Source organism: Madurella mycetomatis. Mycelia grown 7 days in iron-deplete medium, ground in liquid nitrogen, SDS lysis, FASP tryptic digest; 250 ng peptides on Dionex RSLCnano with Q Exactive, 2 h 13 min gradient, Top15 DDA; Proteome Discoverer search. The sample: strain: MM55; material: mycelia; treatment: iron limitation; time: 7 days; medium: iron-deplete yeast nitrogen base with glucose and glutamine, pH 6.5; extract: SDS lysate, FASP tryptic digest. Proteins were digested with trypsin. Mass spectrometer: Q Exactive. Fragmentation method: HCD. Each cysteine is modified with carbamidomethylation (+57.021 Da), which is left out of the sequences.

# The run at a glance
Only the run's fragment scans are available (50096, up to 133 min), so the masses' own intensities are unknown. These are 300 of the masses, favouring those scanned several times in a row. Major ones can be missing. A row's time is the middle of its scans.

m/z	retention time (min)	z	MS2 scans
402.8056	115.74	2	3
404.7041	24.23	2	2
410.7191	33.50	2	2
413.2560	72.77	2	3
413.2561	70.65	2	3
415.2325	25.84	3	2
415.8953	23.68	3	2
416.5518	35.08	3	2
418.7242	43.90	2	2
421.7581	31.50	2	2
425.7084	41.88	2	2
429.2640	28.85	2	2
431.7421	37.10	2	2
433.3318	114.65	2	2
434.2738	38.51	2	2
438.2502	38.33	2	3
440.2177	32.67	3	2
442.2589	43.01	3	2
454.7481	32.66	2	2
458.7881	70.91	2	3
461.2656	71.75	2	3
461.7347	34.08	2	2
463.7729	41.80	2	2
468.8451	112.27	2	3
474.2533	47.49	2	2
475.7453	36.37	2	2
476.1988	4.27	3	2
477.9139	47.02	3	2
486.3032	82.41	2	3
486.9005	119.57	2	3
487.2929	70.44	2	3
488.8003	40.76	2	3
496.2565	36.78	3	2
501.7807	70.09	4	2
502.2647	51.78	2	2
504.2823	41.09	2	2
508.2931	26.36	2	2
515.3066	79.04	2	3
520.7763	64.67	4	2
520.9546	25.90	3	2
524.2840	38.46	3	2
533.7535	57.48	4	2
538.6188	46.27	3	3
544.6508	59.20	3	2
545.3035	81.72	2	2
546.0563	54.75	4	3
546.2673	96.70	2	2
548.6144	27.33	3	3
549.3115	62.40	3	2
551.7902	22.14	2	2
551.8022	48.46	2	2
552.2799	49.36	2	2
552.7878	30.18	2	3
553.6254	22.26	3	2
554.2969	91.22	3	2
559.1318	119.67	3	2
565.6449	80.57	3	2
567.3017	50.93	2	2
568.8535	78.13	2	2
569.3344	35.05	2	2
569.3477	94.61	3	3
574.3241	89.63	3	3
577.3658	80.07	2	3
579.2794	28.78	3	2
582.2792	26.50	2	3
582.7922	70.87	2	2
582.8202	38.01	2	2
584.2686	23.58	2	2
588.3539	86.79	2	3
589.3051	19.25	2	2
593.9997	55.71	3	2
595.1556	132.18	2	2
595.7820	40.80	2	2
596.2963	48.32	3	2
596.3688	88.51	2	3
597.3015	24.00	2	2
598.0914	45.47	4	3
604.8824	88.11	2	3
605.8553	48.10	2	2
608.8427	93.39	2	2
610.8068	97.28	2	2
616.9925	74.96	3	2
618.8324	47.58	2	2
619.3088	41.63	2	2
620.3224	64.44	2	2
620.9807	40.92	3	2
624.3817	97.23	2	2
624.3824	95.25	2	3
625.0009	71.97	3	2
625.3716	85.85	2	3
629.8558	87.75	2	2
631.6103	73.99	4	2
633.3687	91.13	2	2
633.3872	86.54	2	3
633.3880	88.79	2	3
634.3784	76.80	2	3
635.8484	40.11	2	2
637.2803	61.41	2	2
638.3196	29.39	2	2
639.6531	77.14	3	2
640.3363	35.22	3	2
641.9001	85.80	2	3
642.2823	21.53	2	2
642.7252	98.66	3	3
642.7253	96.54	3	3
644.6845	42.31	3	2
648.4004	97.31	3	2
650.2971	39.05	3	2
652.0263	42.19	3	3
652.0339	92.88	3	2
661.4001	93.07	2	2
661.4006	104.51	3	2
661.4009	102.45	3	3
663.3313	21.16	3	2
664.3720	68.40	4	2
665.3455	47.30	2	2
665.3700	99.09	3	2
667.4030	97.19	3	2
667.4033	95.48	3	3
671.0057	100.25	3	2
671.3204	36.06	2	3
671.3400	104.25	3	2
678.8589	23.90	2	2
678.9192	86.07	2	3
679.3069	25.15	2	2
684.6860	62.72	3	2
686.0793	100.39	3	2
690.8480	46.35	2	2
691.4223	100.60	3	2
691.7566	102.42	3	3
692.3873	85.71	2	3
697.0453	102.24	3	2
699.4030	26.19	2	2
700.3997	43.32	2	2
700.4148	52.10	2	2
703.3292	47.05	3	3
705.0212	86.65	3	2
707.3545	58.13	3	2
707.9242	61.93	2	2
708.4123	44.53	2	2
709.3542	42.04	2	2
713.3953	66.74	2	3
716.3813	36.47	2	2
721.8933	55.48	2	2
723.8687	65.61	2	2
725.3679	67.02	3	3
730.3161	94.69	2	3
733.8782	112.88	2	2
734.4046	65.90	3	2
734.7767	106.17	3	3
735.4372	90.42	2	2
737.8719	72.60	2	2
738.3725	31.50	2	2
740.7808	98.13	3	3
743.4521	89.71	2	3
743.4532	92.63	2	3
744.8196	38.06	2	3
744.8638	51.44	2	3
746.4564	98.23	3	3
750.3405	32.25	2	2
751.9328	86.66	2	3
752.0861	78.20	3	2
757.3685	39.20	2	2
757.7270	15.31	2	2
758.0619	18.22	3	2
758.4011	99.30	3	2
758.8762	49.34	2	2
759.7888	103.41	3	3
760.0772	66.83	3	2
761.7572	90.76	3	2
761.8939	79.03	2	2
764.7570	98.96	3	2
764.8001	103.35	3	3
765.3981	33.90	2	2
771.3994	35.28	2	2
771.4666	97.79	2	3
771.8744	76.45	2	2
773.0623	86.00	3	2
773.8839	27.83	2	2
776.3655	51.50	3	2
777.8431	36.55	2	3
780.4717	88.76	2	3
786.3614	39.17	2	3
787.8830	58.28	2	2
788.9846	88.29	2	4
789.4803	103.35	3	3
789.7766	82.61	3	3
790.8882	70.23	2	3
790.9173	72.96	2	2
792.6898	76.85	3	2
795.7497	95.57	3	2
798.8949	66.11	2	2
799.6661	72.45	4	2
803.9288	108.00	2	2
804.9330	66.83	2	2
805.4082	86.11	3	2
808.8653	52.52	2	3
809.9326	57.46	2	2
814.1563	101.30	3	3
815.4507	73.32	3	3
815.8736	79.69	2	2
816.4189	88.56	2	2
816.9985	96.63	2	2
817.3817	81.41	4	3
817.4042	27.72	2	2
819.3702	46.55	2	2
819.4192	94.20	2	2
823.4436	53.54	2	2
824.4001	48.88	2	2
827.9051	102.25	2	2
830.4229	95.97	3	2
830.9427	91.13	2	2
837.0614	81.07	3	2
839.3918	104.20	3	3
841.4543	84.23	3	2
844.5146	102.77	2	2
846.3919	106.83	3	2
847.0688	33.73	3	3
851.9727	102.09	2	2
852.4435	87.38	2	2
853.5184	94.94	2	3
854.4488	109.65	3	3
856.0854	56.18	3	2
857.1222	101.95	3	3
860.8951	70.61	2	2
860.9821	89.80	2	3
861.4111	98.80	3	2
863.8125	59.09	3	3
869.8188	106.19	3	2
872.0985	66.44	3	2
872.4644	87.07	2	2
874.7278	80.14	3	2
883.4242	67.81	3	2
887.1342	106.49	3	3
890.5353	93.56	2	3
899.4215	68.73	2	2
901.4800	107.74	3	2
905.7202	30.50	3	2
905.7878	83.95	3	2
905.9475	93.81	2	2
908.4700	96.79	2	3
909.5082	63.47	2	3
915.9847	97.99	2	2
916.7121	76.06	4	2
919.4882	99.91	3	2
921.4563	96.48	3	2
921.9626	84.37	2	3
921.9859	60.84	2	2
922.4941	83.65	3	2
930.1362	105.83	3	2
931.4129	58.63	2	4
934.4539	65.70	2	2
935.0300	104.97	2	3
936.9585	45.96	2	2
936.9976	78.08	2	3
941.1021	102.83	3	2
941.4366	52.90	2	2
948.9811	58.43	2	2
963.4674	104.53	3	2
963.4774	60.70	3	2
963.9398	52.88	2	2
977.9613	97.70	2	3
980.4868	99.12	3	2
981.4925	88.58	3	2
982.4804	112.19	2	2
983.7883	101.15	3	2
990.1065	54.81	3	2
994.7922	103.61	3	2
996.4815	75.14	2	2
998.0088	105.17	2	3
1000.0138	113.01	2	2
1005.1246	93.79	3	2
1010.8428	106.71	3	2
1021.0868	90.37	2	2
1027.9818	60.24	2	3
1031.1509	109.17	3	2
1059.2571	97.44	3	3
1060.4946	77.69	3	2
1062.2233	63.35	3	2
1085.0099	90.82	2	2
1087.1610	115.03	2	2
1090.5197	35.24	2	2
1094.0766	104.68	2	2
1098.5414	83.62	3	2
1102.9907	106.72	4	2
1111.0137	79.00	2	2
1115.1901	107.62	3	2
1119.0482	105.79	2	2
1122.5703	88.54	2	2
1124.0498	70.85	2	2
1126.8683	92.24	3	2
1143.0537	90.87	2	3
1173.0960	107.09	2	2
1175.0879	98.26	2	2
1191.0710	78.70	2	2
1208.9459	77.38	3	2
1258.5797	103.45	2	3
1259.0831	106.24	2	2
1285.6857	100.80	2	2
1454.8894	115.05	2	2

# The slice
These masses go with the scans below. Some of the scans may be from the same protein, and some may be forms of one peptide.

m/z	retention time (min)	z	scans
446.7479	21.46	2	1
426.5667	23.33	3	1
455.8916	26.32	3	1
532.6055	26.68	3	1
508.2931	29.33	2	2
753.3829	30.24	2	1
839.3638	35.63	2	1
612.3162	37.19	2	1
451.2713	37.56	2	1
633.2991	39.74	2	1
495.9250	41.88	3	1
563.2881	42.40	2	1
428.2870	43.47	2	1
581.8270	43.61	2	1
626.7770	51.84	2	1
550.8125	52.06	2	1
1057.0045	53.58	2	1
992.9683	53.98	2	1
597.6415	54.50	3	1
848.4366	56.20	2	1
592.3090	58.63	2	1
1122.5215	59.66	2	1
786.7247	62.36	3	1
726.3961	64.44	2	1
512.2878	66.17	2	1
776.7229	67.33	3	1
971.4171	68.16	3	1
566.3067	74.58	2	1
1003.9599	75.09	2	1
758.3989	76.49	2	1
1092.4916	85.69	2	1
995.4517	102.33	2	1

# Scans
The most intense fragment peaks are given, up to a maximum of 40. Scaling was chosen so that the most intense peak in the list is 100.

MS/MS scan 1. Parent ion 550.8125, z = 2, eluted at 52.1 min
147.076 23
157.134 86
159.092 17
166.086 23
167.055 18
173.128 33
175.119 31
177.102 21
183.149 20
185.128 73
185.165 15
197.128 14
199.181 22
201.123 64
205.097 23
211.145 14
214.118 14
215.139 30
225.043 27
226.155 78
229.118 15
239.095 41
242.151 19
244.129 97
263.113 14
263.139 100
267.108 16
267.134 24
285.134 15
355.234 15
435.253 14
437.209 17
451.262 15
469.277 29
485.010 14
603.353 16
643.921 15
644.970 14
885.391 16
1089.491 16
Shortlist: not identified

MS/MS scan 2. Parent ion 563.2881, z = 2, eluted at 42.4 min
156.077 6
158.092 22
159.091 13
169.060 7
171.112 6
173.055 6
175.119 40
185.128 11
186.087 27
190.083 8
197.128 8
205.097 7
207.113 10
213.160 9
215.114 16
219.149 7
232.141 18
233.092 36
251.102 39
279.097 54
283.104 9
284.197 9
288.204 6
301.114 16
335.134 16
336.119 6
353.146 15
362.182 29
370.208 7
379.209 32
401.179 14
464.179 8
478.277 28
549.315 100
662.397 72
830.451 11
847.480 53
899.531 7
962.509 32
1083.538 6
Shortlist:
1. YDGQIAVFGR (almost certain, 99%)
From: Ubiquitin-activating enzyme E1 1 (MMYC01_204846, A0A175W5A8)
Fragment ions:
  549.315 y(5)
  662.397 y(6)
  279.097 b(2)
  847.480 y(8)
  175.119 y(1)
  251.102 a(2)
  379.209 y(3)
  962.509 y(9)
  362.182 y(3)-NH3
  478.277 y(4)
  186.087 int. GQ
  158.092 y(1)-NH3
  232.141 y(2)
  301.114 int. DGQ
  215.114 y(2)-NH3
  830.451 y(8)-NH3
  185.128 int. IA
  284.197 int. IAV
  464.179 b(4)
  370.208 int. GQIA
  205.097 int. FG
  336.119 b(3)
  173.055 int. DG
  171.112 int. AV

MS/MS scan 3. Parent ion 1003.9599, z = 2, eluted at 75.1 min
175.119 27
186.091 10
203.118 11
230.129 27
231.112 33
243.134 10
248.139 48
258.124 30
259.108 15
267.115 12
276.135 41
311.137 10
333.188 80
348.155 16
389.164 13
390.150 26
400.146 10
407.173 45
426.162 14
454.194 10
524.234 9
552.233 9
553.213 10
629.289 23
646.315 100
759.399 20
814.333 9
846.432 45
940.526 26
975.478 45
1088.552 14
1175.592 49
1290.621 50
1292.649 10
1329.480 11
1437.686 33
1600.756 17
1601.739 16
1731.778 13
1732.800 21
Shortlist:
1. QFMYFDSLESLPTDSAR (almost certain, 99%)
From: Ubiquitin-activating enzyme E1 1 (MMYC01_204846, A0A175W5A8)
Fragment ions:
  646.315 y(6)
  333.188 y(3)
  1290.621 y(12)
  1175.592 y(11)
  248.139 a(2)
  975.478 y(9)
  846.432 y(8)
  407.173 b(3)
  276.135 b(2)
  1437.686 y(13)
  258.124 b(2)-H2O
  175.119 y(1)
  390.150 b(3)-NH3
  629.289 y(6)-NH3
  759.399 y(7)
  1600.756 y(14)
  259.108 b(2)-NH3
  1088.552 y(10)
  389.164 b(3)-H2O
  1731.778 y(15)
  311.137 int. YF
  553.213 b(4)-NH3
  243.134 int. LE
  814.333 b(6)-H2O
  552.233 b(4)-H2O

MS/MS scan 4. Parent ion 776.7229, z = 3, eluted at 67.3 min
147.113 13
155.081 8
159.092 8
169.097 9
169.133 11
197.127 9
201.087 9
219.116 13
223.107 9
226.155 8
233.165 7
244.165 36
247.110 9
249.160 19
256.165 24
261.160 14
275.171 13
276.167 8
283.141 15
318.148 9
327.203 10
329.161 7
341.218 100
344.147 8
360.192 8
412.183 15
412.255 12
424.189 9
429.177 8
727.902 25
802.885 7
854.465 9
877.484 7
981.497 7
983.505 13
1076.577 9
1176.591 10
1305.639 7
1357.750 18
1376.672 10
Shortlist:
1. AAIAWGPGQELSYEDVEVAPPK picked at isotope +1 (highly likely, 90%)
From: S-(hydroxymethyl)glutathione dehydrogenase (MMYC01_209401, A0A175VQG6)
Fragment ions:
  341.218 y(3)
  244.165 y(2)
  256.165 b(3)
  412.183 int. PGQE
  283.141 int. PGQ
  147.113 y(1)
  983.505 y(9)
  412.255 y(4)
  327.203 b(4)
  169.097 int. AP
  854.465 y(8)
  226.155 y(2)-H2O
  155.081 int. GP
  159.092 immonium W
  344.147 int. EDV

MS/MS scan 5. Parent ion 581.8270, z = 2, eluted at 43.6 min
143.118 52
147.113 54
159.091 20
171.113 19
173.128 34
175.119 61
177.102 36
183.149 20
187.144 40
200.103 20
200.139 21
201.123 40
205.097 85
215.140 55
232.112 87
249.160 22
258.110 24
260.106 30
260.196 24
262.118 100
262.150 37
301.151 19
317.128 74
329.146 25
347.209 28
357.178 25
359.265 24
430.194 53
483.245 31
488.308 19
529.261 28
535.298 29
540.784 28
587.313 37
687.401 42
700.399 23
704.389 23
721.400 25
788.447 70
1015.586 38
Shortlist:
1. FGGITAQEVLK (almost certain, 99%)
From: Ubiquitin-activating enzyme E1 1 (MMYC01_204846, A0A175W5A8)
Fragment ions:
  262.118 b(3)
  205.097 b(2)
  788.447 y(7)
  147.113 y(1)
  430.194 int. TAQE
  687.401 y(6)
  1015.586 y(10)
  177.102 a(2)
  329.146 int. AQE
  357.178 int. QEV
  260.196 y(2)
  359.265 y(3)
  488.308 y(4)
  301.151 int. TAQ

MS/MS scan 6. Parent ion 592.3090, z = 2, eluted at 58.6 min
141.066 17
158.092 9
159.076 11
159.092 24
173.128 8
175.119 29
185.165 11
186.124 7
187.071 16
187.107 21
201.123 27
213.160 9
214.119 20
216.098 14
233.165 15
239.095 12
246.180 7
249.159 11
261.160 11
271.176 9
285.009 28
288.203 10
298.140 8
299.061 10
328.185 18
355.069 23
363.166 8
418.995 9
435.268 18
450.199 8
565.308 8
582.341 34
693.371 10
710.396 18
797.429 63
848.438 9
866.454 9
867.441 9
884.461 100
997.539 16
Shortlist:
1. ADLSSQFFLR (almost certain, 99%)
From: Ubiquitin-activating enzyme E1 1 (MMYC01_204846, A0A175W5A8)
Fragment ions:
  884.461 y(7)
  797.429 y(6)
  582.341 y(4)
  175.119 y(1)
  201.123 int. LS
  710.396 y(5)
  435.268 y(3)
  187.071 b(2)
  997.539 y(8)
  233.165 int. FL-CO
  216.098 int. SQ
  261.160 int. FL
  159.076 a(2)
  693.371 y(5)-NH3
  288.203 y(2)
  271.176 y(2)-NH3
  867.441 y(7)-NH3
  158.092 y(1)-NH3
  866.454 y(7)-H2O
  450.199 int. SSQF
  173.128 int. LS-CO
  363.166 int. SQF
  565.308 y(4)-NH3

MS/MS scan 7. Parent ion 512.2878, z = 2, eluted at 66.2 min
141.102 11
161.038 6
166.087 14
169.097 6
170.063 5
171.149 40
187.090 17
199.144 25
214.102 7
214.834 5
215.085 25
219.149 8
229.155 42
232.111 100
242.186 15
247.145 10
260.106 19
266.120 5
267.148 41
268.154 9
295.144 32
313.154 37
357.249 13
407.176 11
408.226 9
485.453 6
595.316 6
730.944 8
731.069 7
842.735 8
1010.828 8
Shortlist:
1. CVFFLKPL (highly likely, 95%)
From: Ubiquitin-activating enzyme E1 1 (MMYC01_204846, A0A175W5A8)
Fragment ions:
  232.111 a(2)
  229.155 y(2)
  260.106 b(2)
  357.249 y(3)
  407.176 b(3)
  408.226 int. FFL

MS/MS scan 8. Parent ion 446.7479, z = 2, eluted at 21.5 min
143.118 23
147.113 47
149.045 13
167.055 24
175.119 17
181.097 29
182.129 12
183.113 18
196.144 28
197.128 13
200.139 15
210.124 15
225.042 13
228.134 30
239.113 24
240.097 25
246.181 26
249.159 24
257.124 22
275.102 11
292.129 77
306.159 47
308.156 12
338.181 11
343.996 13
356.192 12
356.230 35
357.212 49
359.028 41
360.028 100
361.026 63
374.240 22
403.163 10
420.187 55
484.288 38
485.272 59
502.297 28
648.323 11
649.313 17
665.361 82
Shortlist:
1. GGLYQQVK (highly likely, 90%)
From: Ubiquitin-activating enzyme E1 1 (MMYC01_204846, A0A175W5A8)
Fragment ions:
  665.361 y(5)
  485.272 y(4)-NH3
  420.187 int. YQQ
  357.212 y(3)-NH3
  147.113 y(1)
  484.288 y(4)-H2O
  356.230 y(3)-H2O
  228.134 b(3)
  502.297 y(4)
  246.181 y(2)
  374.240 y(3)
  200.139 a(3)
  210.124 b(3)-H2O
  356.192 int. QQV

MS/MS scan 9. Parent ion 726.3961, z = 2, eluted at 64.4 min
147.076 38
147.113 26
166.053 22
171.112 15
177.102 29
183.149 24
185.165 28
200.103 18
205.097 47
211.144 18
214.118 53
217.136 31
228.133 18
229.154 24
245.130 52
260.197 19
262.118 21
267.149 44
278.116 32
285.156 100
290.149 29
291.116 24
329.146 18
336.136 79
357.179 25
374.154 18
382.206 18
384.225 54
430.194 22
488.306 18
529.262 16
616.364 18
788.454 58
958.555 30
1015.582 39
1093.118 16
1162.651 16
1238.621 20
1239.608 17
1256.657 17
Against scan 5, this peptide measures about 289.14 Da heavier. The peaks in common include scan 5's y(1), y(2), y(4), y(7) and y(10).
Shortlist:
1. AAFFGGITAQEVLK (almost certain, 99%)
From: Ubiquitin-activating enzyme E1 1 (MMYC01_204846, A0A175W5A8)
Fragment ions:
  788.454 y(7)
  1015.582 y(10)
  958.555 y(9)
  290.149 b(3)
  147.113 y(1)
  357.179 int. QEV
  430.194 int. TAQE
  262.118 int. FGG
  260.197 y(2)
  228.133 int. GGI
  488.306 y(4)
  616.364 y(5)
  329.146 int. AQE
  1162.651 y(11)

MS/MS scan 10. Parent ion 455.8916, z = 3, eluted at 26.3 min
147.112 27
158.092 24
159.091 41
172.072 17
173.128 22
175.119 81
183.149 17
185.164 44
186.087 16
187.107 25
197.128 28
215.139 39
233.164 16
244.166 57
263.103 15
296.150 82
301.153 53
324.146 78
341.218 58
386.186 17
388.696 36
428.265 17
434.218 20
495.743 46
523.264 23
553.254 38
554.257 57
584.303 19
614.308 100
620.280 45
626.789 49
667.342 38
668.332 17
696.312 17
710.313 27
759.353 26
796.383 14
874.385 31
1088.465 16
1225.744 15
Shortlist:
1. IFDVDRGECVR (almost certain, 99%)
From: WD repeat-containing protein 26 (MMYC01_209082, A0A175VSY4)
Fragment ions:
  175.119 y(1)
  626.789 y(10)++
  495.743 y(8)++
  620.280 y(5)
  553.254 y(9)++
  388.696 y(6)++
  874.385 y(7)-NH3
  759.353 y(6)-NH3
  158.092 y(1)-NH3
  434.218 y(3)
  233.164 a(2)
  1088.465 y(9)-NH3

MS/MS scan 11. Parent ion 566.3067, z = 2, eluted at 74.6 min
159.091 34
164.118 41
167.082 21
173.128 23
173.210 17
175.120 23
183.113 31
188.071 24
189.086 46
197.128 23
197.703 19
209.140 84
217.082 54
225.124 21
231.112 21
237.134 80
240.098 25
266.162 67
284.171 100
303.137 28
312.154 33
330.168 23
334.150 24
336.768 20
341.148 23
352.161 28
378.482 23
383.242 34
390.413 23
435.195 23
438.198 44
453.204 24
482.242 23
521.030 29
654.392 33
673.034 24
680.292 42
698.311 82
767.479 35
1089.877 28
Shortlist: none found

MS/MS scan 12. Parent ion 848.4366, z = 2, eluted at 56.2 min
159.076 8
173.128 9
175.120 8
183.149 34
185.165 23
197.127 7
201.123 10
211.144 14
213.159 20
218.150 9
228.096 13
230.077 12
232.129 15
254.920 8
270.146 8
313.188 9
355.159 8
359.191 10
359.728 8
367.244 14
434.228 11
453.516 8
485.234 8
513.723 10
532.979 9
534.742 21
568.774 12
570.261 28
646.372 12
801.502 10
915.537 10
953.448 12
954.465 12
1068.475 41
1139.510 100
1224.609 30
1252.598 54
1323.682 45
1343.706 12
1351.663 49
Shortlist:
1. LPRPMNEDDALVIVN (almost certain, 99%)
From: Ubiquitin-activating enzyme E1 1 (MMYC01_204846, A0A175W5A8)
Fragment ions:
  1139.510 b(10)
  1252.598 b(11)
  1351.663 b(12)
  1068.475 b(9)
  183.149 a(2)
  1224.609 a(11)
  570.261 b(10)++
  185.165 int. LV-CO
  534.742 b(9)++
  213.159 int. LV
  232.129 y(2)
  211.144 b(2)
  367.244 b(3)
  953.448 b(8)

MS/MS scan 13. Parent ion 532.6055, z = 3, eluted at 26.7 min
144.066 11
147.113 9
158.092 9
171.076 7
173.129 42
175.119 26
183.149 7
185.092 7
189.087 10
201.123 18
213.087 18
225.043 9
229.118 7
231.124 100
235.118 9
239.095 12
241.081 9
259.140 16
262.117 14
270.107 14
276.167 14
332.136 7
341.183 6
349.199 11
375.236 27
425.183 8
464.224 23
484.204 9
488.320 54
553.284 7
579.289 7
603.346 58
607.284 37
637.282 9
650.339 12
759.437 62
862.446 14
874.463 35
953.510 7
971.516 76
Shortlist:
1. [+42.0106]-TDTKHPDGVDLVTR (almost certain, 99%)
From: Ubiquitin-activating enzyme E1 1 (MMYC01_204846, A0A175W5A8)
Fragment ions:
  971.516 y(9)
  759.437 y(7)
  603.346 y(5)
  488.320 y(4)
  173.129 int. VT-CO
  607.284 b(5)-H2O
  874.463 y(8)
  375.236 y(3)
  175.119 y(1)
  213.087 int. PD
  201.123 int. VT
  259.140 y(2)-NH3
  270.107 int. PDG
  276.167 y(2)
  144.066 b(1)
  241.081 b(2)-H2O
  235.118 int. HP
  484.204 int. PDGVD
  158.092 y(1)-NH3
  953.510 y(9)-H2O
  185.092 int. PD-CO
  229.118 int. DL

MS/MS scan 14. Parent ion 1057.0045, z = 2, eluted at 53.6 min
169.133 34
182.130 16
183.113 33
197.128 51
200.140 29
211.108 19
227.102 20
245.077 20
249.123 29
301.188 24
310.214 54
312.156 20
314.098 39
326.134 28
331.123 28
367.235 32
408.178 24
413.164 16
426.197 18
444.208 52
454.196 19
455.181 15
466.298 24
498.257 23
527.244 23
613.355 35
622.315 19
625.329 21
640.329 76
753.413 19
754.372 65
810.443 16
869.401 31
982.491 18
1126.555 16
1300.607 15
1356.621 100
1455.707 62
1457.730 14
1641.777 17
Shortlist:
1. QVDESVVGSTEIDESLYSR (highly likely, 90%)
From: Ubiquitin-activating enzyme E1 1 (MMYC01_204846, A0A175W5A8)
Fragment ions:
  1356.621 y(12)
  754.372 y(6)
  1455.707 y(13)
  869.401 y(7)
  200.140 a(2)
  326.134 b(3)-NH3
  625.329 y(5)
  454.196 b(4)-H2O
  211.108 b(2)-NH3
  982.491 y(8)
  1641.777 y(15)
  455.181 b(4)-NH3

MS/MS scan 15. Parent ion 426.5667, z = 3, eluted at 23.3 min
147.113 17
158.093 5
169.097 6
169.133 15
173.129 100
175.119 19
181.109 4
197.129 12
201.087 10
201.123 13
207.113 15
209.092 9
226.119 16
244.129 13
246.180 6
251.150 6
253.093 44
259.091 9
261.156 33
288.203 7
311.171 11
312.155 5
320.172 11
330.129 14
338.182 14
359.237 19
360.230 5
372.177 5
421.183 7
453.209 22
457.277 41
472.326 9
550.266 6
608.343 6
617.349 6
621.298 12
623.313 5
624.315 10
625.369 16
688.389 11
Shortlist:
1. SLSLHDPAPVNK (almost certain, 99%)
From: Ubiquitin-activating enzyme E1 1 (MMYC01_204846, A0A175W5A8)
Fragment ions:
  173.129 a(2)
  253.093 int. HD
  457.277 y(4)
  261.156 y(2)
  453.209 int. SLHD
  147.113 y(1)
  625.369 y(6)
  169.133 int. PV-CO
  338.182 int. SLH
  244.129 y(2)-NH3
  201.123 b(2)
  197.129 int. PV
  311.171 int. PVN
  320.172 int. SLH-H2O
  421.183 int. HDPA
  169.097 int. PA
  251.150 int. LH
  608.343 y(6)-NH3

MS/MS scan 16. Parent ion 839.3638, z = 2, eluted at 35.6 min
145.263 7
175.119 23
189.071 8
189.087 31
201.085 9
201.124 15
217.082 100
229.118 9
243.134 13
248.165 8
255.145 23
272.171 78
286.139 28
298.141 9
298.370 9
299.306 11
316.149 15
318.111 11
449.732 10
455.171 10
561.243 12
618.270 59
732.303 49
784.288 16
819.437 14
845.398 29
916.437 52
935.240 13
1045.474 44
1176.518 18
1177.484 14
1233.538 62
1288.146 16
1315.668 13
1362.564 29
Shortlist:
1. SEVEGMEALNGCEPR (almost certain, 99%)
From: Ubiquitin-activating enzyme E1 1 (MMYC01_204846, A0A175W5A8)
Fragment ions:
  217.082 b(2)
  272.171 y(2)
  1233.538 y(11)
  618.270 y(5)
  916.437 y(8)
  732.303 y(6)
  1045.474 y(9)
  189.087 a(2)
  845.398 y(7)
  1362.564 y(12)
  286.139 int. VEG
  255.145 y(2)-NH3
  175.119 y(1)
  1176.518 y(10)
  201.124 int. EV-CO
  316.149 b(3)
  561.243 y(4)
  318.111 int. EGM
  298.141 b(3)-H2O
  201.085 int. EA
  229.118 int. EV
  189.071 int. GM

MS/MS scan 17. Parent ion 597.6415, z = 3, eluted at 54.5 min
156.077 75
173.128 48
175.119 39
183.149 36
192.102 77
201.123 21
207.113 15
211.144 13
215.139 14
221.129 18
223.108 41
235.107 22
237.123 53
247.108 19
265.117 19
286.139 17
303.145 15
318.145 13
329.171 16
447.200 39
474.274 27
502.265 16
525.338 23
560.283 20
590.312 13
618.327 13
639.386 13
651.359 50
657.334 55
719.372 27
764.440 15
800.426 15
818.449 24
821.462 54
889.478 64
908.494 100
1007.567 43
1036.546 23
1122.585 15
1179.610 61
Shortlist:
1. YTFSIGDVSGLGQYKR (almost certain, 99%)
From: Ubiquitin-activating enzyme E1 1 (MMYC01_204846, A0A175W5A8)
Fragment ions:
  908.494 y(8)
  1179.610 y(11)
  821.462 y(7)
  237.123 a(2)
  651.359 y(5)
  1007.567 y(9)
  175.119 y(1)
  265.117 b(2)
  247.108 b(2)-H2O
  286.139 int. IGD
  764.440 y(6)
  1122.585 y(10)
  590.312 y(11)++

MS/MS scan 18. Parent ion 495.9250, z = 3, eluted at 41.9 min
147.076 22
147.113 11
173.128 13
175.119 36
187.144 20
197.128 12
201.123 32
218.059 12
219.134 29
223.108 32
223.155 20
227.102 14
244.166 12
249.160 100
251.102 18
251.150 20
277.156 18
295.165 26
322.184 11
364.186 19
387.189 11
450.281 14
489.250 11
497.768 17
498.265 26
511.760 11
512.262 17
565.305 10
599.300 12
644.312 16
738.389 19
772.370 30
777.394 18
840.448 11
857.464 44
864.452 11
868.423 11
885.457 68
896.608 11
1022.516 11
Shortlist:
1. FDRPQQLHIGFQ (highly likely, 85%)
From: Ubiquitin-activating enzyme E1 1 (MMYC01_204846, A0A175W5A8)
Fragment ions:
  885.457 b(7)
  857.464 a(7)
  772.370 b(6)
  147.076 y(1)
  644.312 b(5)
  511.760 b(8)++
  868.423 b(7)-NH3
  1022.516 b(8)

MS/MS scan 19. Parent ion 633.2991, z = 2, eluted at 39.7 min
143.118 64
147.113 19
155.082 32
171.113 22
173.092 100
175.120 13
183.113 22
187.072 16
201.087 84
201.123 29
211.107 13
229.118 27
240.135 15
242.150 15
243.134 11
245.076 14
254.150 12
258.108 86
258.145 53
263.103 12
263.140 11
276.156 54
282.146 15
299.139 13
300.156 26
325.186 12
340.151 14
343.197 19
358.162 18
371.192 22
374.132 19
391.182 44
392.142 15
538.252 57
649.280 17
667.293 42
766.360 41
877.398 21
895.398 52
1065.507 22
Shortlist:
1. AEGIEVEFDEK (almost certain, 99%)
From: Ubiquitin-activating enzyme E1 1 (MMYC01_204846, A0A175W5A8)
Fragment ions:
  173.092 a(2)
  258.108 b(3)
  201.087 b(2)
  143.118 int. GI-CO
  538.252 y(4)
  276.156 y(2)
  258.145 y(2)-H2O
  895.398 y(7)
  391.182 y(3)
  667.293 y(5)
  766.360 y(6)
  201.123 int. EV-CO
  229.118 int. EV
  300.156 int. EGI
  1065.507 y(9)
  371.192 b(4)
  171.113 int. GI
  877.398 y(7)-H2O
  147.113 y(1)
  343.197 a(4)
  374.132 int. EFD-H2O
  358.162 int. EVE
  649.280 y(5)-H2O
  187.072 int. EG
  282.146 int. EGI-H2O
  392.142 int. EFD
  245.076 int. DE
  340.151 int. EVE-H2O
  211.107 int. EV-H2O
  263.103 int. FD
  243.134 int. IE

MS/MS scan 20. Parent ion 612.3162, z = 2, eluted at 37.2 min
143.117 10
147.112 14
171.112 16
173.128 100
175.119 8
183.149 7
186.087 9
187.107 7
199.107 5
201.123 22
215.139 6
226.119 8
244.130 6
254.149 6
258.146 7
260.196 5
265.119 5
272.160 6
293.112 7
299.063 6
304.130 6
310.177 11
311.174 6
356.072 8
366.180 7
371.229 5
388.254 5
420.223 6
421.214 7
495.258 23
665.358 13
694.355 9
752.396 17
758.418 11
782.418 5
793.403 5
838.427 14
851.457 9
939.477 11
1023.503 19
Shortlist:
1. SIGDVSGLGQYK (almost certain, 99%)
From: Ubiquitin-activating enzyme E1 1 (MMYC01_204846, A0A175W5A8)
Fragment ions:
  173.128 a(2)
  495.258 y(4)
  201.123 b(2)
  1023.503 y(10)
  752.396 y(7)
  171.112 int. IG
  147.112 y(1)
  665.358 y(6)
  310.177 y(2)
  143.117 int. IG-CO
  186.087 int. GQ
  851.457 y(8)
  226.119 int. VSG-H2O
  187.107 int. VS
  421.214 y(3)-NH3
  258.146 b(3)
  244.130 int. VSG
  420.223 y(3)-H2O

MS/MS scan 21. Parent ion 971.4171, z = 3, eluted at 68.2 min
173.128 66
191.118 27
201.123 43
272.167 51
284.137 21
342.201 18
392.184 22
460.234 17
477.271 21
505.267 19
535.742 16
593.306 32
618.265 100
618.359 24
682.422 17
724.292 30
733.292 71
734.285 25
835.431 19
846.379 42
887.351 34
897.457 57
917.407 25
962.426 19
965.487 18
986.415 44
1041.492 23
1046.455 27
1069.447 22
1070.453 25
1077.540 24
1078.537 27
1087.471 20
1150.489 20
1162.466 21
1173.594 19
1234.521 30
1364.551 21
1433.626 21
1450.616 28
Shortlist:
1. HGLEDGDYVTFSEVEGMEALN[+0.9840]GCEPR (highly likely, 90%)
From: Ubiquitin-activating enzyme E1 1 (MMYC01_204846, A0A175W5A8)
Fragment ions:
  618.265 y(5)
  733.292 y(6)
  173.128 int. VT-CO
  272.167 y(2)
  986.415 b(9)
  201.123 int. VT
  846.379 y(7)
  887.351 b(8)
  1234.521 b(11)
  724.292 b(7)
  1450.616 b(13)
  1046.455 y(9)
  1070.453 b(10)-H2O iso1
  917.407 y(8)
  1069.447 b(10)-H2O
  1087.471 b(10)

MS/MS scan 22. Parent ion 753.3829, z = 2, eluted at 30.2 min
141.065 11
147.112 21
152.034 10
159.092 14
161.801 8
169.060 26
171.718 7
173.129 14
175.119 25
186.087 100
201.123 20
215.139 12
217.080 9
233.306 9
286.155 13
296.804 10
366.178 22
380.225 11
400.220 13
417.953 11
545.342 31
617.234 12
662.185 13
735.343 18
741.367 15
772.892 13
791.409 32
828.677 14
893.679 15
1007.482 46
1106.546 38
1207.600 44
Shortlist:
1. GQITVTDMDRIEK (almost certain, 99%)
From: Ubiquitin-activating enzyme E1 1 (MMYC01_204846, A0A175W5A8)
Fragment ions:
  186.087 b(2)
  1007.482 y(8)
  1207.600 y(10)
  1106.546 y(9)
  791.409 y(6)
  545.342 y(4)
  169.060 b(2)-NH3
  147.112 y(1)
  201.123 int. TV
  173.129 int. TV-CO
  400.220 b(4)
  215.139 int. IT

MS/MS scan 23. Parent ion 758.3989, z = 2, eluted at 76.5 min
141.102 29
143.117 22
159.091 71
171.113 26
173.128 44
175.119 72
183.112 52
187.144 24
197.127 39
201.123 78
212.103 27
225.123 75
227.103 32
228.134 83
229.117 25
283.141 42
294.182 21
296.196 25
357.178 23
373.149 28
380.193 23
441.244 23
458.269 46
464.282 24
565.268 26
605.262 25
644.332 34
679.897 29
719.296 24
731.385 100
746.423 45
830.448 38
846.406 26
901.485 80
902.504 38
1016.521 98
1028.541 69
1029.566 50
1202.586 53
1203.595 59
Shortlist:
1. VTIWDAVCLPSVR (highly likely, 90%)
From: WD repeat-containing protein 26 (MMYC01_209082, A0A175VSY4)
Fragment ions:
  731.385 y(6)
  1016.521 y(9)
  901.485 y(8)
  201.123 b(2)
  175.119 y(1)
  159.091 immonium W
  1203.595 y(10) iso1
  1202.586 y(10)
  183.112 b(2)-H2O
  458.269 y(4)
  173.128 a(2)
  830.448 y(7)
  373.149 int. WDA
  171.113 int. AV
  296.196 b(3)-H2O
  441.244 y(4)-NH3
  143.117 int. AV-CO

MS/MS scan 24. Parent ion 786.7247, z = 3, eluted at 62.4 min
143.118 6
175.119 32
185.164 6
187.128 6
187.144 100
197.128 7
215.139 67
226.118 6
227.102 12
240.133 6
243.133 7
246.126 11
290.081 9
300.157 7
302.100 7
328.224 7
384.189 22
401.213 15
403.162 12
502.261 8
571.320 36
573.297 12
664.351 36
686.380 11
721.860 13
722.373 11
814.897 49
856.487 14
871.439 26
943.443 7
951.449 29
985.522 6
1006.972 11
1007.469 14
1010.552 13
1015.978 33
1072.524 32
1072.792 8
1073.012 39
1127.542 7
Shortlist:
1. TLIECLGEDADREGLLATPER (almost certain, 99%)
From: GTP cyclohydrolase 1 (MMYC01_206565, A0A175VWI5)
Fragment ions:
  187.144 a(2)
  215.139 b(2)
  814.897 y(15)++
  571.320 y(10)++
  664.351 y(12)++
  1015.978 y(18)++
  175.119 y(1)
  1072.524 y(19)++
  951.449 y(17)++
  871.439 y(16)++
  384.189 y(3)-NH3
  401.213 y(3)
  1007.469 y(18)-NH3++
  856.487 y(8)
  721.860 y(13)++
  227.102 int. PE
  573.297 y(5)
  403.162 int. IEC
  686.380 y(6)
  1006.972 y(18)-H2O++
  290.081 int. EC
  502.261 y(4)
  197.128 b(2)-H2O
  243.133 int. IE
  328.224 b(3)
  300.157 int. LGE
  302.100 int. GED
  985.522 y(9)

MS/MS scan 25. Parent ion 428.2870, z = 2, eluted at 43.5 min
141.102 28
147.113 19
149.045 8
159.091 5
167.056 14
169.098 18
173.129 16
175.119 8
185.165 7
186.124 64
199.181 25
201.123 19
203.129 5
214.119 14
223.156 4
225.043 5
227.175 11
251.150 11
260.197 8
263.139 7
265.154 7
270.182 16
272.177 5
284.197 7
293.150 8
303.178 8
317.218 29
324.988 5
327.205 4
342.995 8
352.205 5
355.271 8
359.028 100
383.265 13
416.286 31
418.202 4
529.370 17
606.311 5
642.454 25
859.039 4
Shortlist:
1. NVLIVGLK (almost certain, 99%)
From: Ubiquitin-activating enzyme E1 1 (MMYC01_204846, A0A175W5A8)
Fragment ions:
  186.124 a(2)
  416.286 y(4)
  317.218 y(3)
  642.454 y(6)
  147.113 y(1)
  529.370 y(5)
  270.182 int. IVG
  214.119 b(2)
  383.265 int. LIVG
  260.197 y(2)
  327.205 b(3)

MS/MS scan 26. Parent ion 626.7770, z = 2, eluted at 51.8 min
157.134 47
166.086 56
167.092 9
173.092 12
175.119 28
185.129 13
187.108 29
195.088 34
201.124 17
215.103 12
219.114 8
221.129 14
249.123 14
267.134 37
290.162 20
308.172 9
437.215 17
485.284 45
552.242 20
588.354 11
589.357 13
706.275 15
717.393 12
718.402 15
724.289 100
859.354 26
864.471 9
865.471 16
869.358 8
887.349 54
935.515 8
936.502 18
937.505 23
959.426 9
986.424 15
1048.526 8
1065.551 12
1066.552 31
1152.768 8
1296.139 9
Relative to scan 21, the neutral mass is about 1659.69 Da lighter. Recurring here: that scan's b(7), b(8) and b(9).
Shortlist:
1. HGLEDGDYVTF (almost certain, 99%)
From: Ubiquitin-activating enzyme E1 1 (MMYC01_204846, A0A175W5A8)
Fragment ions:
  724.289 b(7)
  166.086 y(1)
  887.349 b(8)
  267.134 y(2)
  195.088 b(2)
  859.354 a(8)
  552.242 b(5)
  290.162 b(3)-H2O
  437.215 b(4)
  201.124 int. VT
  706.275 b(7)-H2O
  986.424 b(9)
  249.123 y(2)-H2O
  308.172 b(3)
  167.092 a(2)

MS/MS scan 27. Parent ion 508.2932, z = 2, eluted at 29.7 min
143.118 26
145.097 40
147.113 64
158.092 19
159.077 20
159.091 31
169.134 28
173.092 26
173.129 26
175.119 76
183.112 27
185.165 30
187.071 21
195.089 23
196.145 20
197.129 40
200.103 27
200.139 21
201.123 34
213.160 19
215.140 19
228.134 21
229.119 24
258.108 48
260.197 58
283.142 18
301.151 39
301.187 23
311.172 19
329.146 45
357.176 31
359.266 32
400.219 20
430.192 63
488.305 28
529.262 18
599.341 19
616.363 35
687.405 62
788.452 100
Relative to scan 5, the neutral mass is about 147.07 Da lighter. The peaks in common include scan 5's y(1), y(2), y(3), y(4), y(6) and y(7).
Shortlist:
1. GGITAQEVLK (almost certain, 99%)
From: Ubiquitin-activating enzyme E1 1 (MMYC01_204846, A0A175W5A8)
Fragment ions:
  788.452 y(7)
  147.113 y(1)
  430.192 int. TAQE
  687.405 y(6)
  260.197 y(2)
  329.146 int. AQE
  301.151 int. TAQ
  616.363 y(5)
  359.266 y(3)
  357.176 int. QEV
  488.305 y(4)
  228.134 b(3)
  200.139 a(3)
  400.219 b(5)
  311.172 b(4)-H2O
  599.341 y(5)-NH3
  283.142 int. TAQ-H2O

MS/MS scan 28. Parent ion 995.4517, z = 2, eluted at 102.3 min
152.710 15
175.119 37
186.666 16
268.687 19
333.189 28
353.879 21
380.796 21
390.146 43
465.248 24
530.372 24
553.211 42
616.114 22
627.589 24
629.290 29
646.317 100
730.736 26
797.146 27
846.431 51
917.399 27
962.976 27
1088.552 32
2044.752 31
Relative to scan 3, this peptide measures about 17.02 Da lighter. The peaks in common include that scan's y(1), y(3), y(6), y(8) and y(10).
Shortlist:
1. [-17.0265]-QFMYFDSLESLPTDSAR (highly likely, 90%)
From: Ubiquitin-activating enzyme E1 1 (MMYC01_204846, A0A175W5A8)
Fragment ions:
  646.317 y(6)
  846.431 y(8)
  390.146 b(3)
  553.211 b(4)
  175.119 y(1)
  1088.552 y(10)
  629.290 y(6)-NH3
  333.189 y(3)

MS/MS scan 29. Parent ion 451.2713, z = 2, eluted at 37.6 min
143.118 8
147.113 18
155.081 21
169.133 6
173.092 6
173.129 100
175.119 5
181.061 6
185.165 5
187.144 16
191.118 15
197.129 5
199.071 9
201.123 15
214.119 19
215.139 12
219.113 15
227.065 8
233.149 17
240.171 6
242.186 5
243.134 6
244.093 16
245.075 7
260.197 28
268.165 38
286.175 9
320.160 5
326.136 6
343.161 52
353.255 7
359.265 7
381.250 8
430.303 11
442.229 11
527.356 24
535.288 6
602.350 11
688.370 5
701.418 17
Relative to scan 27, this peptide measures about 114.04 Da lighter. The peaks in common include that scan's y(1), y(2) and y(3). Moved by the same mass: that scan's b(5) to 286.175 (b(3) here).
Shortlist:
1. ITAQEVLK (highly likely, 95%)
From: Ubiquitin-activating enzyme E1 1 (MMYC01_204846, A0A175W5A8)
Fragment ions:
  268.165 b(3)-H2O
  260.197 y(2)
  147.113 y(1)
  187.144 a(2)
  215.139 b(2)
  286.175 b(3)
  359.265 y(3)
  242.186 y(2)-H2O
  197.129 b(2)-H2O

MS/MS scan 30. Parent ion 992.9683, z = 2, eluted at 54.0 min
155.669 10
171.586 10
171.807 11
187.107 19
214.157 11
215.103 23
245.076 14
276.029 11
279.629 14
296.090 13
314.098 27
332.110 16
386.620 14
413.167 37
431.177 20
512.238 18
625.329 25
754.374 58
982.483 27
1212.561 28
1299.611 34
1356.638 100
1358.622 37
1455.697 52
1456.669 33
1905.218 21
Against scan 14, the neutral mass is about 128.07 Da lighter. The peaks in common include scan 14's y(5), y(6), y(8), y(12) and y(13).
Shortlist:
1. VDESVVGSTEIDESLYSR (almost certain, 99%)
From: Ubiquitin-activating enzyme E1 1 (MMYC01_204846, A0A175W5A8)
Fragment ions:
  1356.638 y(12)
  754.374 y(6)
  1455.697 y(13)
  413.167 b(4)-H2O
  1299.611 y(11)
  982.483 y(8)
  314.098 int. DES-H2O
  625.329 y(5)
  215.103 b(2)
  431.177 b(4)
  187.107 a(2)
  512.238 b(5)-H2O
  332.110 int. DES
  245.076 int. DE

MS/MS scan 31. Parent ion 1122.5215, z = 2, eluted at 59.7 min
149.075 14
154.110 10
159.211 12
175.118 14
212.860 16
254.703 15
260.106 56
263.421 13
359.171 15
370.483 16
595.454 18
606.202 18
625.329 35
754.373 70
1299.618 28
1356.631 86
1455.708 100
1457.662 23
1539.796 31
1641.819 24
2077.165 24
Compared with scan 14, the neutral mass is about 131.03 Da heavier. Shared peaks include scan 14's y(5), y(6), y(12) and y(13).
Shortlist:
1. MQVDESVVGSTEIDESLYSR (highly likely, 90%)
From: Ubiquitin-activating enzyme E1 1 (MMYC01_204846, A0A175W5A8)
Fragment ions:
  1455.708 y(13)
  1356.631 y(12)
  754.373 y(6)
  260.106 b(2)
  625.329 y(5)
  1299.618 y(11)
  1641.819 y(15)
  359.171 b(3)
  175.118 y(1)

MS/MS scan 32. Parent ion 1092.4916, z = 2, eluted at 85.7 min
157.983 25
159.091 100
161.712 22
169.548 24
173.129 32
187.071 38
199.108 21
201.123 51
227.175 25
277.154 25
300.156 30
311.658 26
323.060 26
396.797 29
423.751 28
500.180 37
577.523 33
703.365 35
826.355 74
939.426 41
Shortlist:
1. ISEETEHIFNTDFWTSLD (about even, 60%)
From: Ubiquitin-activating enzyme E1 1 (MMYC01_204846, A0A175W5A8), if the peptide is right
Fragment ions:
  159.091 immonium W
  826.355 b(7)
  201.123 b(2)
  939.426 b(8)
  173.129 a(2)

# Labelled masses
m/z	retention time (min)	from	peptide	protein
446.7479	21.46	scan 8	GGLYQQVK	Ubiquitin-activating enzyme E1 1 (A0A175W5A8)
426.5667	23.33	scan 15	SLSLHDPAPVNK	Ubiquitin-activating enzyme E1 1 (A0A175W5A8)
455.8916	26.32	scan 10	IFDVDRGECVR	WD repeat-containing protein 26 (A0A175VSY4)
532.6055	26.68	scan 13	[+42.0106]-TDTKHPDGVDLVTR	Ubiquitin-activating enzyme E1 1 (A0A175W5A8)
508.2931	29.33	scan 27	GGITAQEVLK	Ubiquitin-activating enzyme E1 1 (A0A175W5A8)
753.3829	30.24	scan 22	GQITVTDMDRIEK	Ubiquitin-activating enzyme E1 1 (A0A175W5A8)
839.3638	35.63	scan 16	SEVEGMEALNGCEPR	Ubiquitin-activating enzyme E1 1 (A0A175W5A8)
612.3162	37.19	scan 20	SIGDVSGLGQYK	Ubiquitin-activating enzyme E1 1 (A0A175W5A8)
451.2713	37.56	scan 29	ITAQEVLK	Ubiquitin-activating enzyme E1 1 (A0A175W5A8)
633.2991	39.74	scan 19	AEGIEVEFDEK	Ubiquitin-activating enzyme E1 1 (A0A175W5A8)
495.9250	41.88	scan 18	FDRPQQLHIGFQ	Ubiquitin-activating enzyme E1 1 (A0A175W5A8)
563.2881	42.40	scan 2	YDGQIAVFGR	Ubiquitin-activating enzyme E1 1 (A0A175W5A8)
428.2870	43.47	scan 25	NVLIVGLK	Ubiquitin-activating enzyme E1 1 (A0A175W5A8)
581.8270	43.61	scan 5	FGGITAQEVLK	Ubiquitin-activating enzyme E1 1 (A0A175W5A8)
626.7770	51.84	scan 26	HGLEDGDYVTF	Ubiquitin-activating enzyme E1 1 (A0A175W5A8)
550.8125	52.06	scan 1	unknown	-
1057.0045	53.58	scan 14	QVDESVVGSTEIDESLYSR	Ubiquitin-activating enzyme E1 1 (A0A175W5A8)
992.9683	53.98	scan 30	VDESVVGSTEIDESLYSR	Ubiquitin-activating enzyme E1 1 (A0A175W5A8)
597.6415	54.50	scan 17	YTFSIGDVSGLGQYKR	Ubiquitin-activating enzyme E1 1 (A0A175W5A8)
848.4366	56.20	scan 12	LPRPMNEDDALVIVN	Ubiquitin-activating enzyme E1 1 (A0A175W5A8)
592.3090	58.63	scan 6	ADLSSQFFLR	Ubiquitin-activating enzyme E1 1 (A0A175W5A8)
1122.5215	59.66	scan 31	MQVDESVVGSTEIDESLYSR	Ubiquitin-activating enzyme E1 1 (A0A175W5A8)
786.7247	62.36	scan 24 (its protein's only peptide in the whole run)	TLIECLGEDADREGLLATPER	GTP cyclohydrolase 1 (A0A175VWI5) (rests on one peptide)
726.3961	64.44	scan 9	AAFFGGITAQEVLK	Ubiquitin-activating enzyme E1 1 (A0A175W5A8)
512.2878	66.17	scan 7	CVFFLKPL	Ubiquitin-activating enzyme E1 1 (A0A175W5A8)
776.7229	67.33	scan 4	AAIAWGPGQELSYEDVEVAPPK picked at isotope +1	S-(hydroxymethyl)glutathione dehydrogenase (A0A175VQG6)
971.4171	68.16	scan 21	HGLEDGDYVTFSEVEGMEALN[+0.9840]GCEPR	Ubiquitin-activating enzyme E1 1 (A0A175W5A8)
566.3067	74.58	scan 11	unknown	-
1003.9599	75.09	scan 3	QFMYFDSLESLPTDSAR	Ubiquitin-activating enzyme E1 1 (A0A175W5A8)
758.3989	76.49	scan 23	VTIWDAVCLPSVR	WD repeat-containing protein 26 (A0A175VSY4)
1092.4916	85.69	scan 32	ISEETEHIFNTDFWTSLD (uncertain)	Ubiquitin-activating enzyme E1 1 (A0A175W5A8), if the peptide is right
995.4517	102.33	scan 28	[-17.0265]-QFMYFDSLESLPTDSAR	Ubiquitin-activating enzyme E1 1 (A0A175W5A8)

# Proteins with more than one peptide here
- Scans 2, 3, 5, 6, 7, 8, 9, 12, 13, 14, 15, 16, 17, 18, 19, 20, 21, 22, 25, 26, 27, 28, 29, 30 and 31: 24 peptides of Ubiquitin-activating enzyme E1 1 (MMYC01_204846, A0A175W5A8). These scans cover residues 2-35, 52-59, 76-97, 219-244, 252-275, 302-313, 325-339, 347-357, 374-387, 398-414, 426-435, 473-485 and 565-572 of its 1070 residues. Scan 32 may belong here too.
- Scans 10 and 23: 2 peptides of WD repeat-containing protein 26 (MMYC01_209082, A0A175VSY4). These scans cover residues 261-273 and 305-315 of its 537 residues.